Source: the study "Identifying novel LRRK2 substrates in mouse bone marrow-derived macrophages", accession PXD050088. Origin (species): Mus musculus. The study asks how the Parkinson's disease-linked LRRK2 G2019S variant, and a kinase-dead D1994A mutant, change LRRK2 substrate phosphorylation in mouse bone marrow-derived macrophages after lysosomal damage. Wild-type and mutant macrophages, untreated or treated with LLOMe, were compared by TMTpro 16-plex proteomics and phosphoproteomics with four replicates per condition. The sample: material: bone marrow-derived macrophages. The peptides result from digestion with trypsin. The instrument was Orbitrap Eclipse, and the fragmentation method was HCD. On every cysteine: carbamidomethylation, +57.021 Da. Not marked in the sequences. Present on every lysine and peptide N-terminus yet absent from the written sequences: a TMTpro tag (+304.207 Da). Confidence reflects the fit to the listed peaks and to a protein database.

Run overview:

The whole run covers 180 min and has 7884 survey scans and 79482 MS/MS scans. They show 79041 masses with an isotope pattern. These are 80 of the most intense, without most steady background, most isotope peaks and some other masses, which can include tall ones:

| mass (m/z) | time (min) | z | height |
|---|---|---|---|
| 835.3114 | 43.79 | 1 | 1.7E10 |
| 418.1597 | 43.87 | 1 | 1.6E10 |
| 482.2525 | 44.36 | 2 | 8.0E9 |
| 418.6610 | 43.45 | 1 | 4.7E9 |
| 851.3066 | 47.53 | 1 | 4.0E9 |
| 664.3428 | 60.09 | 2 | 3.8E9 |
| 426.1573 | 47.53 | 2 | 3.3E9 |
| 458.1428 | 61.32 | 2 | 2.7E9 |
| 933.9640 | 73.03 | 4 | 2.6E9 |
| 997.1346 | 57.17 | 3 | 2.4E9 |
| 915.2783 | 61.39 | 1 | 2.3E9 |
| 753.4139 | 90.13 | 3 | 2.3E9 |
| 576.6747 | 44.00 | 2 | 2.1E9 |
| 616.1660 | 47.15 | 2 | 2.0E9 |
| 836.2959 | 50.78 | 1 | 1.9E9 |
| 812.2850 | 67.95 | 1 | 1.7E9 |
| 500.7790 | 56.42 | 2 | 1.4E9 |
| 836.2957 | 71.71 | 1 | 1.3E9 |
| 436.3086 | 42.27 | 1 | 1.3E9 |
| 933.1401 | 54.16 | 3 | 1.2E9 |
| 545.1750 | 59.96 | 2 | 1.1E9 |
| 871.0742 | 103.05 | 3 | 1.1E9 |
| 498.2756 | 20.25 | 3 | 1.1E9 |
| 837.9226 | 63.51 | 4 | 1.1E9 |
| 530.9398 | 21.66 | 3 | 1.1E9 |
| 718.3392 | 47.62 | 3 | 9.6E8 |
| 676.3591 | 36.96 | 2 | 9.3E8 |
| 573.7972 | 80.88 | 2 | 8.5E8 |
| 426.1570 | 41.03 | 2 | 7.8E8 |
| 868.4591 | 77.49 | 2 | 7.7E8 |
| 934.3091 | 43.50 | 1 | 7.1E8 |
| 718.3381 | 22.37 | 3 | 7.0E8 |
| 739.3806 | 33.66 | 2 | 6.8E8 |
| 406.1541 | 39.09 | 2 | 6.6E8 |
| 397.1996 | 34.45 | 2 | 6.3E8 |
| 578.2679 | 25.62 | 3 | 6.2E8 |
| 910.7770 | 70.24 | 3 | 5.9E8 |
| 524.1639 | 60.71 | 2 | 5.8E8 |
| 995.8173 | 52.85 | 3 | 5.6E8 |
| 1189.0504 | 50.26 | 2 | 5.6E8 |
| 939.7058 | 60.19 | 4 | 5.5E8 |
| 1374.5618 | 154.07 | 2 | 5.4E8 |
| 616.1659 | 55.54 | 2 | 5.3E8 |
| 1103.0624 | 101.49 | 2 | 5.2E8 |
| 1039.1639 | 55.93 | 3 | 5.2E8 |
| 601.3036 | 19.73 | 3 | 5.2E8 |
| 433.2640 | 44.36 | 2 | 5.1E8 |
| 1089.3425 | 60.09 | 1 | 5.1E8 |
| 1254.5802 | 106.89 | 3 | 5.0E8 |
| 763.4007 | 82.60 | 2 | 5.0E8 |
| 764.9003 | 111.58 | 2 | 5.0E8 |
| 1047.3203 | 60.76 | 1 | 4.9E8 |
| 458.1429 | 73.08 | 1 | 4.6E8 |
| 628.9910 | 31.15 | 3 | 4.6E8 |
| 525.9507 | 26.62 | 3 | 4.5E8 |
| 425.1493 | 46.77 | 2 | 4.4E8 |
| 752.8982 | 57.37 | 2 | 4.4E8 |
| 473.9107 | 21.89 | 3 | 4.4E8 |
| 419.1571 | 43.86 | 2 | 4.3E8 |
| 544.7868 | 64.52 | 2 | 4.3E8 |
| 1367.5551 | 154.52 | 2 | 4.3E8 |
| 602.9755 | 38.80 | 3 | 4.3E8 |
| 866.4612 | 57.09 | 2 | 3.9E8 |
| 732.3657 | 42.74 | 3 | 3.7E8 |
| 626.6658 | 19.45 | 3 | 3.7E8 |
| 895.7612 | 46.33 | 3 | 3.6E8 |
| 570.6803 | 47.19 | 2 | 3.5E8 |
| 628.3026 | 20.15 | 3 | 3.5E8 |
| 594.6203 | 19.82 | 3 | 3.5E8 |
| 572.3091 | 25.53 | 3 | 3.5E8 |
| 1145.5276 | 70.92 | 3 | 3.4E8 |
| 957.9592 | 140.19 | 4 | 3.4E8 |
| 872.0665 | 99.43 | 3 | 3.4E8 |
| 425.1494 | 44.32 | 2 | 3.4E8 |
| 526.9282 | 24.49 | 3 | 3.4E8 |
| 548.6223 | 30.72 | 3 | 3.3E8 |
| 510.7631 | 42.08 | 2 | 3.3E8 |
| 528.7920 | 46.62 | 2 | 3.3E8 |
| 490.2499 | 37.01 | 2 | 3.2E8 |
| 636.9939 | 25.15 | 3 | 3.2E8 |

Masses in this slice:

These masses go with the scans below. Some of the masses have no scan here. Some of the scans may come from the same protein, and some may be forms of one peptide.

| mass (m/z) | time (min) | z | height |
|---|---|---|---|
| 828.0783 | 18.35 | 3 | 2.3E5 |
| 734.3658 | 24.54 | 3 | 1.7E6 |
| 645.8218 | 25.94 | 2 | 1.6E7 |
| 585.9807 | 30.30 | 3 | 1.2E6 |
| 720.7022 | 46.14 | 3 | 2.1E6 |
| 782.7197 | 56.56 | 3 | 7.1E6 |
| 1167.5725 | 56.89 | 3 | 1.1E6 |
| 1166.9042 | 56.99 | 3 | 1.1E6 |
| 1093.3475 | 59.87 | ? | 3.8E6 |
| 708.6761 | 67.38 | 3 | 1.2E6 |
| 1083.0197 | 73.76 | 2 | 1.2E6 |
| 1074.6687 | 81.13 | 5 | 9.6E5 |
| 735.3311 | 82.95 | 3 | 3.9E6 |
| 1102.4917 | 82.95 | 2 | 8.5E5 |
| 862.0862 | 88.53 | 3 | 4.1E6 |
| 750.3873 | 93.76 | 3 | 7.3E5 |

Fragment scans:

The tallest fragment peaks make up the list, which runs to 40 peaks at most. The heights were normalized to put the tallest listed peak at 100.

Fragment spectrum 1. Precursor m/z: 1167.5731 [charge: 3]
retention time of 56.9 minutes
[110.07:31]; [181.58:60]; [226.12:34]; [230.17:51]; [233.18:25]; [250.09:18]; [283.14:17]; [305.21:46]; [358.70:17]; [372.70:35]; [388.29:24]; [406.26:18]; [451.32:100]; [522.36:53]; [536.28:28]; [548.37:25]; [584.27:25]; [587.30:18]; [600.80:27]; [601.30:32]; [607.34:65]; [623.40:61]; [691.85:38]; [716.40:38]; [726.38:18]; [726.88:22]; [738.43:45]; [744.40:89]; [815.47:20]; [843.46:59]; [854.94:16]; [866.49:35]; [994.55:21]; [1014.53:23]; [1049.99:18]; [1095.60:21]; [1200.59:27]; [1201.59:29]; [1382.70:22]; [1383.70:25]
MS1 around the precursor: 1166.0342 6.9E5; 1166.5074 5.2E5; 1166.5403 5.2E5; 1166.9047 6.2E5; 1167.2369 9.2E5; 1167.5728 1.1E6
Call: TSNHVGNGEIS(+79.97)PVEPQGTSGATQQDTAK at M+2
Confidence in the match: secure, 98%
Identified fragments: y1 = 451.32, y2 = 522.36, y3 = 623.40, y4 = 738.43, y5 = 866.49, y6 = 994.55, y7 = 1095.60, b1 = 406.26, b3 = 607.34, b4 = 744.40, b4^2+ = 372.70, b5 = 843.46, b7 = 1014.53, b8^2+ = 536.28, b9 = 1200.59, b9^2+ = 600.80, b4-H2O = 726.38, b11-H3PO4 = 1382.70, b11-H3PO4^2+ = 691.85, a4 = 716.40, a5 = 815.47, internal PQ = 226.12, internal PQG = 283.14, H immonium = 110.07, cleaved tag = 305.21, b9^2+ isotope = 601.30, b9 isotope = 1201.59, b11-H3PO4 isotope = 1383.70

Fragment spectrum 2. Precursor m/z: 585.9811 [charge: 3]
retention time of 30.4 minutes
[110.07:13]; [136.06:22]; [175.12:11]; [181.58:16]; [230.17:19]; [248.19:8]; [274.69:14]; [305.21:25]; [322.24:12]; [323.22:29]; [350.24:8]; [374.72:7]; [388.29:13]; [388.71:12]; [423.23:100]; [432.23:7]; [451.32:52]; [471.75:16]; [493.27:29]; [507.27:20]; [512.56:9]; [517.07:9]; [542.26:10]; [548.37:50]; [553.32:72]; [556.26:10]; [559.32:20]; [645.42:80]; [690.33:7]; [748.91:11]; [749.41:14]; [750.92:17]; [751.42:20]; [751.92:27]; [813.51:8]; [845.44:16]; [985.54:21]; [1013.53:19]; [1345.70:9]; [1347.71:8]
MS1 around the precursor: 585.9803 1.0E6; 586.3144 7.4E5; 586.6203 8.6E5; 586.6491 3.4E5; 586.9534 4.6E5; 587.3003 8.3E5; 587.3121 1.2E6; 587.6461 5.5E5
Call: EREGS(+79.97)PAPPK
Confidence in the match: secure, 99%
Identified fragments: y1 = 451.32, y2 = 548.37, y2^2+ = 274.69, y3 = 645.42, y3^2+ = 323.22, y5 = 813.51, b4^2+ = 388.71, b7^2+ = 556.26, b5-H3PO4 = 845.44, b5-H3PO4^2+ = 423.23, b6-H3PO4^2+ = 471.75, b7-H3PO4 = 1013.53, b7-H3PO4^2+ = 507.27, p-H3PO4^3+ = 553.32, cleaved tag = 305.21

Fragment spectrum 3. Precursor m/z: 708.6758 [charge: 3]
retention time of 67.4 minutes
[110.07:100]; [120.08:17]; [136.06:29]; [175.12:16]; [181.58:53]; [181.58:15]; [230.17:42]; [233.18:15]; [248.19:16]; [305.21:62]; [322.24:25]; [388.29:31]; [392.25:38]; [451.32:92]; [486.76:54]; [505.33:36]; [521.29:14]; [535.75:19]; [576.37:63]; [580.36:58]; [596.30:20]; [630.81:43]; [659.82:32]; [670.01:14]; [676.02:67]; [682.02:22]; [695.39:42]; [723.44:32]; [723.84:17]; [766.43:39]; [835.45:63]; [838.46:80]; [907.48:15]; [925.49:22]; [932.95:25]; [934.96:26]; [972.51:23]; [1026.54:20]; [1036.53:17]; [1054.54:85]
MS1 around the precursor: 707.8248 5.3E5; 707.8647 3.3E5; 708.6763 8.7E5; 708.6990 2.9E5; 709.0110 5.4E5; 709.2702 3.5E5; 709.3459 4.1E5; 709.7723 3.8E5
Call: SLAFDSEHS(+79.97)ADEK
Confidence in the match: secure, 99%
Identified fragments: y1 = 451.32, y2 = 580.36, y3 = 695.39, y4 = 766.43, y6^2+ = 535.75, b1 = 392.25, b2 = 505.33, b3 = 576.37, b4 = 723.44, b5 = 838.46, b6 = 925.49, b7 = 1054.54, b8^2+ = 596.30, y5-H3PO4 = 835.45, y6-H3PO4 = 972.51, y6-H3PO4^2+ = 486.76, b6-H2O = 907.48, b7-H2O = 1036.53, b9-H3PO4^2+ = 630.81, b11-H3PO4^2+ = 723.84, a7 = 1026.54, p-H3PO4^3+ = 676.02, H immonium = 110.07, F immonium = 120.08, cleaved tag = 305.21

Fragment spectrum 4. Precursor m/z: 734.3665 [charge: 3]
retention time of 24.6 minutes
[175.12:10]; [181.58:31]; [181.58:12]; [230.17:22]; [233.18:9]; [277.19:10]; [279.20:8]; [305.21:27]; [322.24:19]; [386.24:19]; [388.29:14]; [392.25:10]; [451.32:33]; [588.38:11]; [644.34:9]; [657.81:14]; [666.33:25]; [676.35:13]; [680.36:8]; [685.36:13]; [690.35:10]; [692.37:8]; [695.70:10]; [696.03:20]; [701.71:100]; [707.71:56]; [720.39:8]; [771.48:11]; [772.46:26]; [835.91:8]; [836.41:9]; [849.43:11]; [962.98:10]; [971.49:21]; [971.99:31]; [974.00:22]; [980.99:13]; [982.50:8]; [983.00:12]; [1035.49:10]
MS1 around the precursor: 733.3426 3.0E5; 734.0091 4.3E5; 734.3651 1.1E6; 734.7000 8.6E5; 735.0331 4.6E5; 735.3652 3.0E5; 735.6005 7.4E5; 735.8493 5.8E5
Call: SGEAAEGEARS(+79.97)PSHK
Confidence in the match: secure, 99%
Identified fragments: y1 = 451.32, y2 = 588.38, y4 = 772.46, b1 = 392.25, b5 = 720.39, b6 = 849.43, b8 = 1035.49, y10-H3PO4^2+ = 692.37, b11-H3PO4^2+ = 666.33, p-H3PO4^3+ = 701.71, cleaved tag = 305.21

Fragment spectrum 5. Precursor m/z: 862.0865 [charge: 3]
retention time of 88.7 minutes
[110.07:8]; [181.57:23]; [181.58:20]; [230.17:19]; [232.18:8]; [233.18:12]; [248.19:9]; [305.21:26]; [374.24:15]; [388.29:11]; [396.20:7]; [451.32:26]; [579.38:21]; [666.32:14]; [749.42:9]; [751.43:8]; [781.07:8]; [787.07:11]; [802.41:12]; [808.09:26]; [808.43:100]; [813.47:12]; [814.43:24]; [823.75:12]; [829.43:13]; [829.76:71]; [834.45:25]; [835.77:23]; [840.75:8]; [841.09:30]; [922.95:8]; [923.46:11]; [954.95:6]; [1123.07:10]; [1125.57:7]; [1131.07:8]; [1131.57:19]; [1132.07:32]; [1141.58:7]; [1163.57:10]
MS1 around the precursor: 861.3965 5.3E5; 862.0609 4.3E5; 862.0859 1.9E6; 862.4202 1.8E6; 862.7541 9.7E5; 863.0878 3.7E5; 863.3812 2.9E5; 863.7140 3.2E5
Call: S(+79.97)SSEEVLERDLGM(+15.99)GDQK
Confidence in the match: uncertain, 50%
Other contenders: SS(+79.97)SEEVLERDLGM(+15.99)GDQK (outside chance, 5%); SSS(+79.97)EEVLERDLGM(+15.99)GDQK (outside chance, 5%)
Too few site-determining ions to place the modification firmly.
Identified fragments under the best match: y1 = 451.32, y2 = 579.38, y4 = 751.43, p-H3PO4^3+ = 829.43, p-CH4SO^3+ = 840.75, cleaved tag = 305.21

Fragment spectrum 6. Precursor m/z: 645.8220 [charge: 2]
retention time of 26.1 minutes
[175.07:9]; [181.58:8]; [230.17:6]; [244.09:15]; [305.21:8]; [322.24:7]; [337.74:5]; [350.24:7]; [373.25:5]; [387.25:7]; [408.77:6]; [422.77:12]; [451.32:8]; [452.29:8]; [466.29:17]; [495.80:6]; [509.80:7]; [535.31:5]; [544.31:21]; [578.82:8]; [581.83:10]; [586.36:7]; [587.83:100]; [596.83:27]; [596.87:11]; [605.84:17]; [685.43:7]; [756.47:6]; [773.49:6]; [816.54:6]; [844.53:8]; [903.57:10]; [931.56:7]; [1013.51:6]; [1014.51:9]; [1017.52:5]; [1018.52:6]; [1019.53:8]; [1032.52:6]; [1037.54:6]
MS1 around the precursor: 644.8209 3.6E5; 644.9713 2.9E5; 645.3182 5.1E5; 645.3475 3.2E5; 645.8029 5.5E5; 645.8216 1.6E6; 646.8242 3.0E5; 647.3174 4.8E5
Call: RAAVAASSS(+79.97)S
Confidence in the match: secure, 98%
Identified fragments: b5 = 773.49, b5^2+ = 387.25, b6 = 844.53, b6^2+ = 422.77, b7 = 931.56, b7^2+ = 466.29, b8^2+ = 509.80, y2-H3PO4 = 175.07, b3-NH3 = 586.36, b4-NH3 = 685.43, b5-NH3 = 756.47, b9-H3PO4^2+ = 544.31, a6 = 816.54, a7 = 903.57, p-H3PO4^2+ = 596.83, cleaved tag = 305.21

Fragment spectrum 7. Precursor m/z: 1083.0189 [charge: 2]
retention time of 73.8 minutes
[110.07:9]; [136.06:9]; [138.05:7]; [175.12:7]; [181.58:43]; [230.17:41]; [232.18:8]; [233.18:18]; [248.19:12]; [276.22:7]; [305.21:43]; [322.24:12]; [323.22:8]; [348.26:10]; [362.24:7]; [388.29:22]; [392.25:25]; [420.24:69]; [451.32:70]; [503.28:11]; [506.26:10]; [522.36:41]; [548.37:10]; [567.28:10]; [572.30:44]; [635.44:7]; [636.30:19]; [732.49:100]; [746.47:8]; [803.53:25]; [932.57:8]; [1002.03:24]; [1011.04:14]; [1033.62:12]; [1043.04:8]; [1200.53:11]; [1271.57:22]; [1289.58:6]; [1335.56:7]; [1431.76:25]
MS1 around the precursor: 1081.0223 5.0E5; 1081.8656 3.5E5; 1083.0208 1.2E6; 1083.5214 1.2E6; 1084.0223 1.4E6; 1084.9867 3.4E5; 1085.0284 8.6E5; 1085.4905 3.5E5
Call: no peptide assigned

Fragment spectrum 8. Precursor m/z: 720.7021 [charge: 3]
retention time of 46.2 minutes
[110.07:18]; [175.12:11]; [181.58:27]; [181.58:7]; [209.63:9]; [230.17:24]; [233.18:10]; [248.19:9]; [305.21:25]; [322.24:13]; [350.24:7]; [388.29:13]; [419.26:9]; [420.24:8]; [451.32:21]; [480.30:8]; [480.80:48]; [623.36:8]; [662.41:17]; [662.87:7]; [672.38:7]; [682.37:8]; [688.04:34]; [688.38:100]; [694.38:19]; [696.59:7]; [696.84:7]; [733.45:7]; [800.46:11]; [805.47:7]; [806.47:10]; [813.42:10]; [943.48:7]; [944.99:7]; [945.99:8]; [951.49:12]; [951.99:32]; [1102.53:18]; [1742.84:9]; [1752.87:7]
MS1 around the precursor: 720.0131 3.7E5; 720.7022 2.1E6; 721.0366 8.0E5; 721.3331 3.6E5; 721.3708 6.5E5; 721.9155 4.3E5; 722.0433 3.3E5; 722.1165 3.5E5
Call: NQEES(+79.97)IDARAPGGK
Confidence in the match: probable, 90%
Identified fragments: y1 = 451.32, y4 = 662.41, y5 = 733.45, y7^2+ = 480.80, b1 = 419.26, b7-H3PO4 = 1102.53, p-H3PO4^3+ = 688.04, cleaved tag = 305.21

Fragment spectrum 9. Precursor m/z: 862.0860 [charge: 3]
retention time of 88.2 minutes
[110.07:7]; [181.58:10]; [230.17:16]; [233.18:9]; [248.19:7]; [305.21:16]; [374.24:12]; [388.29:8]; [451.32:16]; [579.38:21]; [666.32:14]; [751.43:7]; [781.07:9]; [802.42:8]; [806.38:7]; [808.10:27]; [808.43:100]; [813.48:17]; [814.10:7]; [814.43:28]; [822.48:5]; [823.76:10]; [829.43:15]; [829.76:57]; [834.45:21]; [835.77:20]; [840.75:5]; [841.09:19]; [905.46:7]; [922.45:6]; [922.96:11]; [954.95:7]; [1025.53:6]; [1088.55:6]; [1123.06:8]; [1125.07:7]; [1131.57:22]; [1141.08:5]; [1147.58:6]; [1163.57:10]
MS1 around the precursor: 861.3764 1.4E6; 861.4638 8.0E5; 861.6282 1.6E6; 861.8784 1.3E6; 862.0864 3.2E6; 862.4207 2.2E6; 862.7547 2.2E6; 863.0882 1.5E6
Call: S(+79.97)SSEEVLERDLGM(+15.99)GDQK
Confidence in the match: favoured, 75%
Other contenders: SS(+79.97)SEEVLERDLGM(+15.99)GDQK (outside chance, 5%); SSS(+79.97)EEVLERDLGM(+15.99)GDQK (outside chance, 5%)
Too few site-determining ions to place the modification firmly.
Identified fragments under the best match: y1 = 451.32, y2 = 579.38, y4 = 751.43, y13^2+ = 905.46, b5-H3PO4 = 806.38, b8-H3PO4 = 1147.58, p-H3PO4^3+ = 829.43, p-CH4SO^3+ = 840.75, cleaved tag = 305.21

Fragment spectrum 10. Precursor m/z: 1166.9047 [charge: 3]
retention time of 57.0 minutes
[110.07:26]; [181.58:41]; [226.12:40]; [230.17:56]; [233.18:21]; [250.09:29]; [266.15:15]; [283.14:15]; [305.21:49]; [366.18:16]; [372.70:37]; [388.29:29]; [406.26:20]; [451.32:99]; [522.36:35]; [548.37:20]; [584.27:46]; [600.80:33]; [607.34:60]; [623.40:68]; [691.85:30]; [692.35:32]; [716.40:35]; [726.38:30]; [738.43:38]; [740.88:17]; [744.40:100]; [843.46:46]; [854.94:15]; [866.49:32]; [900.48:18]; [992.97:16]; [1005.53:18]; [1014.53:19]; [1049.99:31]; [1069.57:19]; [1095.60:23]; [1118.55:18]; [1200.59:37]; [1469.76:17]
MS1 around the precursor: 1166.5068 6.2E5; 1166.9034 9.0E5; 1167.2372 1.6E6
Call: TSNHVGNGEIS(+79.97)PVEPQGTSGATQQDTAK
Confidence in the match: secure, 98%
Identified fragments: y1 = 451.32, y2 = 522.36, y3 = 623.40, y4 = 738.43, y5 = 866.49, y7 = 1095.60, b1 = 406.26, b3 = 607.34, b4 = 744.40, b4^2+ = 372.70, b5 = 843.46, b6 = 900.48, b7 = 1014.53, b9 = 1200.59, b9^2+ = 600.80, b4-H2O = 726.38, b11-H3PO4^2+ = 691.85, a4 = 716.40, internal PQ = 226.12, internal PQG = 283.14, H immonium = 110.07, cleaved tag = 305.21, b11-H3PO4^2+ isotope = 692.35

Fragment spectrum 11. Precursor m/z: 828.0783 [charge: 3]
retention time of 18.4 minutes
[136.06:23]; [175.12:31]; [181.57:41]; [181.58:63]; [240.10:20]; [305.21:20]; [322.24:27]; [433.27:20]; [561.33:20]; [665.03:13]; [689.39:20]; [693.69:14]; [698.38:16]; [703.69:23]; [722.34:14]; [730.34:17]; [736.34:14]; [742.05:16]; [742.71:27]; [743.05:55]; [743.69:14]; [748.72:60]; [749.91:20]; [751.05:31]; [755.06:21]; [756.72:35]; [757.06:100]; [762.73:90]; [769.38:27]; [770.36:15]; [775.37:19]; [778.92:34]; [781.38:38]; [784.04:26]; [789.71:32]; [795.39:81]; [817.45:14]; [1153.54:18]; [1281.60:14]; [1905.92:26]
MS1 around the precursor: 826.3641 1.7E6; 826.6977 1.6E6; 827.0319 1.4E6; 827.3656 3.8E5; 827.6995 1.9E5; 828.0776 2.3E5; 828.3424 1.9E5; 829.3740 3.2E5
Call: QQQQQQQQQQQHQQSNR
Confidence in the match: probable, 90%
Identified fragments: y1 = 175.12, y6 = 769.38, y9 = 1153.54, y10 = 1281.60, b1 = 433.27, b2 = 561.33, b3 = 689.39, b4 = 817.45, cleaved tag = 305.21

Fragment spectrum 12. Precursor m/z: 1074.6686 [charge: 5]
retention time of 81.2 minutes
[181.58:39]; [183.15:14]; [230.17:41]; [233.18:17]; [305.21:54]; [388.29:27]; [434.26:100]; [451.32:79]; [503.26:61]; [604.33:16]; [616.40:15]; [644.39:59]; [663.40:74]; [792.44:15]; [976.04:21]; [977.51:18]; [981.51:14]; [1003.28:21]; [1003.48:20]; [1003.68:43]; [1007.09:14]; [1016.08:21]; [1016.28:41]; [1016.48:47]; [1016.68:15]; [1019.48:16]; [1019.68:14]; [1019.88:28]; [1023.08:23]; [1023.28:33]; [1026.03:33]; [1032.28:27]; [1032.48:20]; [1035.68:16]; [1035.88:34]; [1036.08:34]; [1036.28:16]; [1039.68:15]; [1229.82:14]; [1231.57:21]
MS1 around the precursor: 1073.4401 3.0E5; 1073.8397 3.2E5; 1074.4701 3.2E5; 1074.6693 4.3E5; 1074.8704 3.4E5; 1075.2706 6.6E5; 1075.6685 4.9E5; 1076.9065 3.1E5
Call: EPIPEEQEM(+15.99)DFRPVEEGEERS(+79.97)DS(+79.97)DS(+79.97)SHNEEAKEPDK
Confidence in the match: outside chance, 15%
Other contenders: EPIPEEQEM(+15.99)DFRPVEEGEERS(+79.97)DS(+79.97)DSS(+79.97)HNEEAKEPDK (outside chance, 15%); EPIPEEQEM(+15.99)DFRPVEEGEERSDS(+79.97)DS(+79.97)S(+79.97)HNEEAKEPDK (outside chance, 15%); EPIPEEQEM(+15.99)DFRPVEEGEERS(+79.97)DSDS(+79.97)S(+79.97)HNEEAKEPDK (outside chance, 10%)
Too few site-determining ions to place the modification firmly.
Identified fragments under the best match: y1 = 451.32, y3 = 663.40, y4 = 792.44, b1 = 434.26, b3 = 644.39, b18^2+ = 1231.57, b6-H2O = 981.51, a3 = 616.40, cleaved tag = 305.21

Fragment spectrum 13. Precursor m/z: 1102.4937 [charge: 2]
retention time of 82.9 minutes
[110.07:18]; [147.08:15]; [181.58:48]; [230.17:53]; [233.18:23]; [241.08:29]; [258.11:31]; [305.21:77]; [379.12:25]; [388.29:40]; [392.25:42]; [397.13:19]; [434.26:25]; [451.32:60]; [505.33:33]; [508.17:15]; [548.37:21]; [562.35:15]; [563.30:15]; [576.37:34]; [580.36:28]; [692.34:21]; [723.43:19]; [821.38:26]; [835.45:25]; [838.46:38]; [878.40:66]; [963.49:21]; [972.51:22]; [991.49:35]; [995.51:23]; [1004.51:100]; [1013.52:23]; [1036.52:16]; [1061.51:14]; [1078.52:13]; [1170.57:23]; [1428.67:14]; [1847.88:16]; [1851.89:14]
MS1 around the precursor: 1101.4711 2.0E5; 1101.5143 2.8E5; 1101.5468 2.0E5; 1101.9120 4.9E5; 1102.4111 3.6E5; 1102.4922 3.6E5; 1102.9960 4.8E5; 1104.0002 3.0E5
Compared with scan 3, this peptide measures about 79.97 Da heavier. Shared peaks include scan 3's b1, b2, b3, b4, b5, y1 and y2.
Call: SLAFDS(+79.97)EHS(+79.97)ADEK
Confidence in the match: secure, 99%
Identified fragments: y1 = 451.32, y2 = 580.36, b1 = 392.25, b2 = 505.33, b3 = 576.37, b4 = 723.43, b5 = 838.46, y2-H2O = 562.35, y5-H3PO4 = 835.45, y6-H3PO4 = 972.51, b7-H3PO4 = 1036.52, a3 = 548.37, H immonium = 110.07, cleaved tag = 305.21

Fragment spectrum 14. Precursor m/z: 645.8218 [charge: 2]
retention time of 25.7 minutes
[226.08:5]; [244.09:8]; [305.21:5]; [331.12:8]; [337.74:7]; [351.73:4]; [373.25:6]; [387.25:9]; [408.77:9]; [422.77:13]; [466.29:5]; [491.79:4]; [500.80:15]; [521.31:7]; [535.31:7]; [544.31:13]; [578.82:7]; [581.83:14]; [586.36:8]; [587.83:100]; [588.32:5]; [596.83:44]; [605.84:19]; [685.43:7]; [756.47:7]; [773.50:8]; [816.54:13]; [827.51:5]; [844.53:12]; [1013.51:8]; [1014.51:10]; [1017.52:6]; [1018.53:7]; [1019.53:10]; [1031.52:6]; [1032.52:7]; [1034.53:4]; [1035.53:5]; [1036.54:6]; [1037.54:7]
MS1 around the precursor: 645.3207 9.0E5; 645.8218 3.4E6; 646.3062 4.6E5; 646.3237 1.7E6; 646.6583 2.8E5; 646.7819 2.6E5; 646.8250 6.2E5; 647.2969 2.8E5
Same precursor as scan 6 and at about the same time. A modification may sit on another residue here, which would move the fragments between the two sites. The peaks in common include scan 6's b5, b5^2+, b6, b6^2+ and b7^2+.
Call: RAAVAASS(+79.97)SS
Confidence in the match: probable, 90%
Other contenders: RAAVAASSS(+79.97)S (outside chance, 5%)
Too few site-determining ions to place the modification firmly.
Identified fragments under the best match: b5 = 773.50, b5^2+ = 387.25, b6 = 844.53, b6^2+ = 422.77, b7^2+ = 466.29, b3-NH3 = 586.36, b4-NH3 = 685.43, b5-NH3 = 756.47, b6-NH3 = 827.51, b8-H3PO4^2+ = 500.80, b9-H3PO4^2+ = 544.31, a6 = 816.54, p-H3PO4^2+ = 596.83, cleaved tag = 305.21

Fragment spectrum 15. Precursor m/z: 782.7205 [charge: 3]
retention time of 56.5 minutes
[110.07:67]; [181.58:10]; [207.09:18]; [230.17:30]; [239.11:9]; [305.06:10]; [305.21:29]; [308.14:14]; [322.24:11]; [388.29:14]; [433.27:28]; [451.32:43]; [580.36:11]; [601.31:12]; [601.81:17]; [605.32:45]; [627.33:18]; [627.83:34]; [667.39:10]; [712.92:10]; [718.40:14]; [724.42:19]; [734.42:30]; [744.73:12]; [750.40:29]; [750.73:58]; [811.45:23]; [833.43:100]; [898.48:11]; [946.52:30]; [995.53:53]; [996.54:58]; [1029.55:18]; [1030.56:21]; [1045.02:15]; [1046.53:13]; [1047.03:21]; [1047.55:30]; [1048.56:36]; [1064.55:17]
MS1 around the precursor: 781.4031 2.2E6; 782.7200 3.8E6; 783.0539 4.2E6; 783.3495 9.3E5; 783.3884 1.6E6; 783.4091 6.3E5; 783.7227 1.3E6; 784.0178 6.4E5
Call: QGDLDITHS(+79.97)PSSGSEK
Confidence in the match: secure, 99%
Identified fragments: y1 = 451.32, y2 = 580.36, y3 = 667.39, y4 = 724.42, y5 = 811.45, y6 = 898.48, y7 = 995.53, b1 = 433.27, b3 = 605.32, b4 = 718.40, b5 = 833.43, b6 = 946.52, y8-H3PO4 = 1064.55, y9-H3PO4^2+ = 601.31, b7-H2O = 1029.55, b9-H3PO4^2+ = 627.33, internal TH = 239.11, internal HS(+79.97) = 305.06, H immonium = 110.07, cleaved tag = 305.21, y9-H3PO4^2+ isotope = 601.81, y7 isotope = 996.54, b7-H2O isotope = 1030.56

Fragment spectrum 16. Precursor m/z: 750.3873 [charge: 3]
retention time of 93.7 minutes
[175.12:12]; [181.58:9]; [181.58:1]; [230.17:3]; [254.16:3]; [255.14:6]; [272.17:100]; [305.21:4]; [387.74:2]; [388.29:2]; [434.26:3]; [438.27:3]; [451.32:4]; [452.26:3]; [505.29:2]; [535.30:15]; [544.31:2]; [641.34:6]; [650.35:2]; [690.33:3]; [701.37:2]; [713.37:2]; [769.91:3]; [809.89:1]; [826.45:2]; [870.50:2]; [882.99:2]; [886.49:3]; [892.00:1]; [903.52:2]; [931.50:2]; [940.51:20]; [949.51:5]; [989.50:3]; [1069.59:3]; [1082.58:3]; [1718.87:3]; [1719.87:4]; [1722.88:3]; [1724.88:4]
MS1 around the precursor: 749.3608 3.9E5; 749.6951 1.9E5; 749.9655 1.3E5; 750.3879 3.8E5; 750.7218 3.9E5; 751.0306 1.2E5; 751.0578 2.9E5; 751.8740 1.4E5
Call: EAIREPS(+79.97)PDGSLILDPR
Confidence in the match: secure, 99%
Identified fragments: y1 = 175.12, y2 = 272.17, y8 = 870.50, y10 = 1082.58, b1 = 434.26, b2 = 505.29, b4^2+ = 387.74, b5 = 903.52, b5^2+ = 452.26, b9^2+ = 690.33, b15^2+ = 989.50, y2-H2O = 254.16, y2-NH3 = 255.14, b5-NH3 = 886.49, b7-H3PO4 = 1069.59, b7-H3PO4^2+ = 535.30, b9-H3PO4^2+ = 641.34, b11-H3PO4^2+ = 713.37, b12-H3PO4^2+ = 769.91, b12-H2O^2+ = 809.89, b13-H3PO4^2+ = 826.45, b14-H3PO4^2+ = 882.99, b15-H3PO4^2+ = 940.51, cleaved tag = 305.21

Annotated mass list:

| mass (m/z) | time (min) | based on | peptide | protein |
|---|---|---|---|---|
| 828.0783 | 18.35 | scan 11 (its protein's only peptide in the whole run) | QQQQQQQQQQQHQQSNR | Gigyf2 (rests on one peptide) |
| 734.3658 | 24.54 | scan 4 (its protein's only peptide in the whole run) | SGEAAEGEARS(+79.97)PSHK | Cbx4 (rests on one peptide) |
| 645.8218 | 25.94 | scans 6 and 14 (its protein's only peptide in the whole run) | RAAVAASSS(+79.97)S | Rpl37 (rests on one peptide) |
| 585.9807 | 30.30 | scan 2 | EREGS(+79.97)PAPPK | Parp14 |
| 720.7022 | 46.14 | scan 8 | NQEES(+79.97)IDARAPGGK | Flii |
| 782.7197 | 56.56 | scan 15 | QGDLDITHS(+79.97)PSSGSEK | Parp14 |
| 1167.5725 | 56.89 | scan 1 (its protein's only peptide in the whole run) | TSNHVGNGEIS(+79.97)PVEPQGTSGATQQDTAK at M+2 | Arid2 (rests on one peptide) |
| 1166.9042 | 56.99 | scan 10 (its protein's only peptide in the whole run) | TSNHVGNGEIS(+79.97)PVEPQGTSGATQQDTAK | Arid2 (rests on one peptide) |
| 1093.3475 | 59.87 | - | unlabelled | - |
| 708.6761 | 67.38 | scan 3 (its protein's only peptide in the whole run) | SLAFDSEHS(+79.97)ADEK | Nsd1 (rests on one peptide) |
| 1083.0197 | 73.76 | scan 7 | unlabelled | - |
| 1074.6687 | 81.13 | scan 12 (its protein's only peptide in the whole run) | EPIPEEQEM(+15.99)DFRPVEEGEERS(+79.97)DS(+79.97)DS(+79.97)SHNEEAKEPDK (only a guess) | Gigyf2, if the peptide is right (rests on one peptide) |
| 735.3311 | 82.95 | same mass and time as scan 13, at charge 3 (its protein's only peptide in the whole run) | SLAFDS(+79.97)EHS(+79.97)ADEK | Nsd1 (rests on one peptide) |
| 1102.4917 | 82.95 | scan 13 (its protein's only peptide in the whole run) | SLAFDS(+79.97)EHS(+79.97)ADEK | Nsd1 (rests on one peptide) |
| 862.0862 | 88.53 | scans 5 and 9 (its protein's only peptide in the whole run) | S(+79.97)SSEEVLERDLGM(+15.99)GDQK (site uncertain) | Slc9a7 (rests on one peptide) |
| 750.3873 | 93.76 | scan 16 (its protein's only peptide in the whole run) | EAIREPS(+79.97)PDGSLILDPR | Fam149b (rests on one peptide) |

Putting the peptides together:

- Scans 2 and 15: 2 peptides of Protein mono-ADP-ribosyltransferase PARP14 (Parp14, Q2EMV9). These scans cover residues 120-135 and 1396-1405 of its 1817 residues.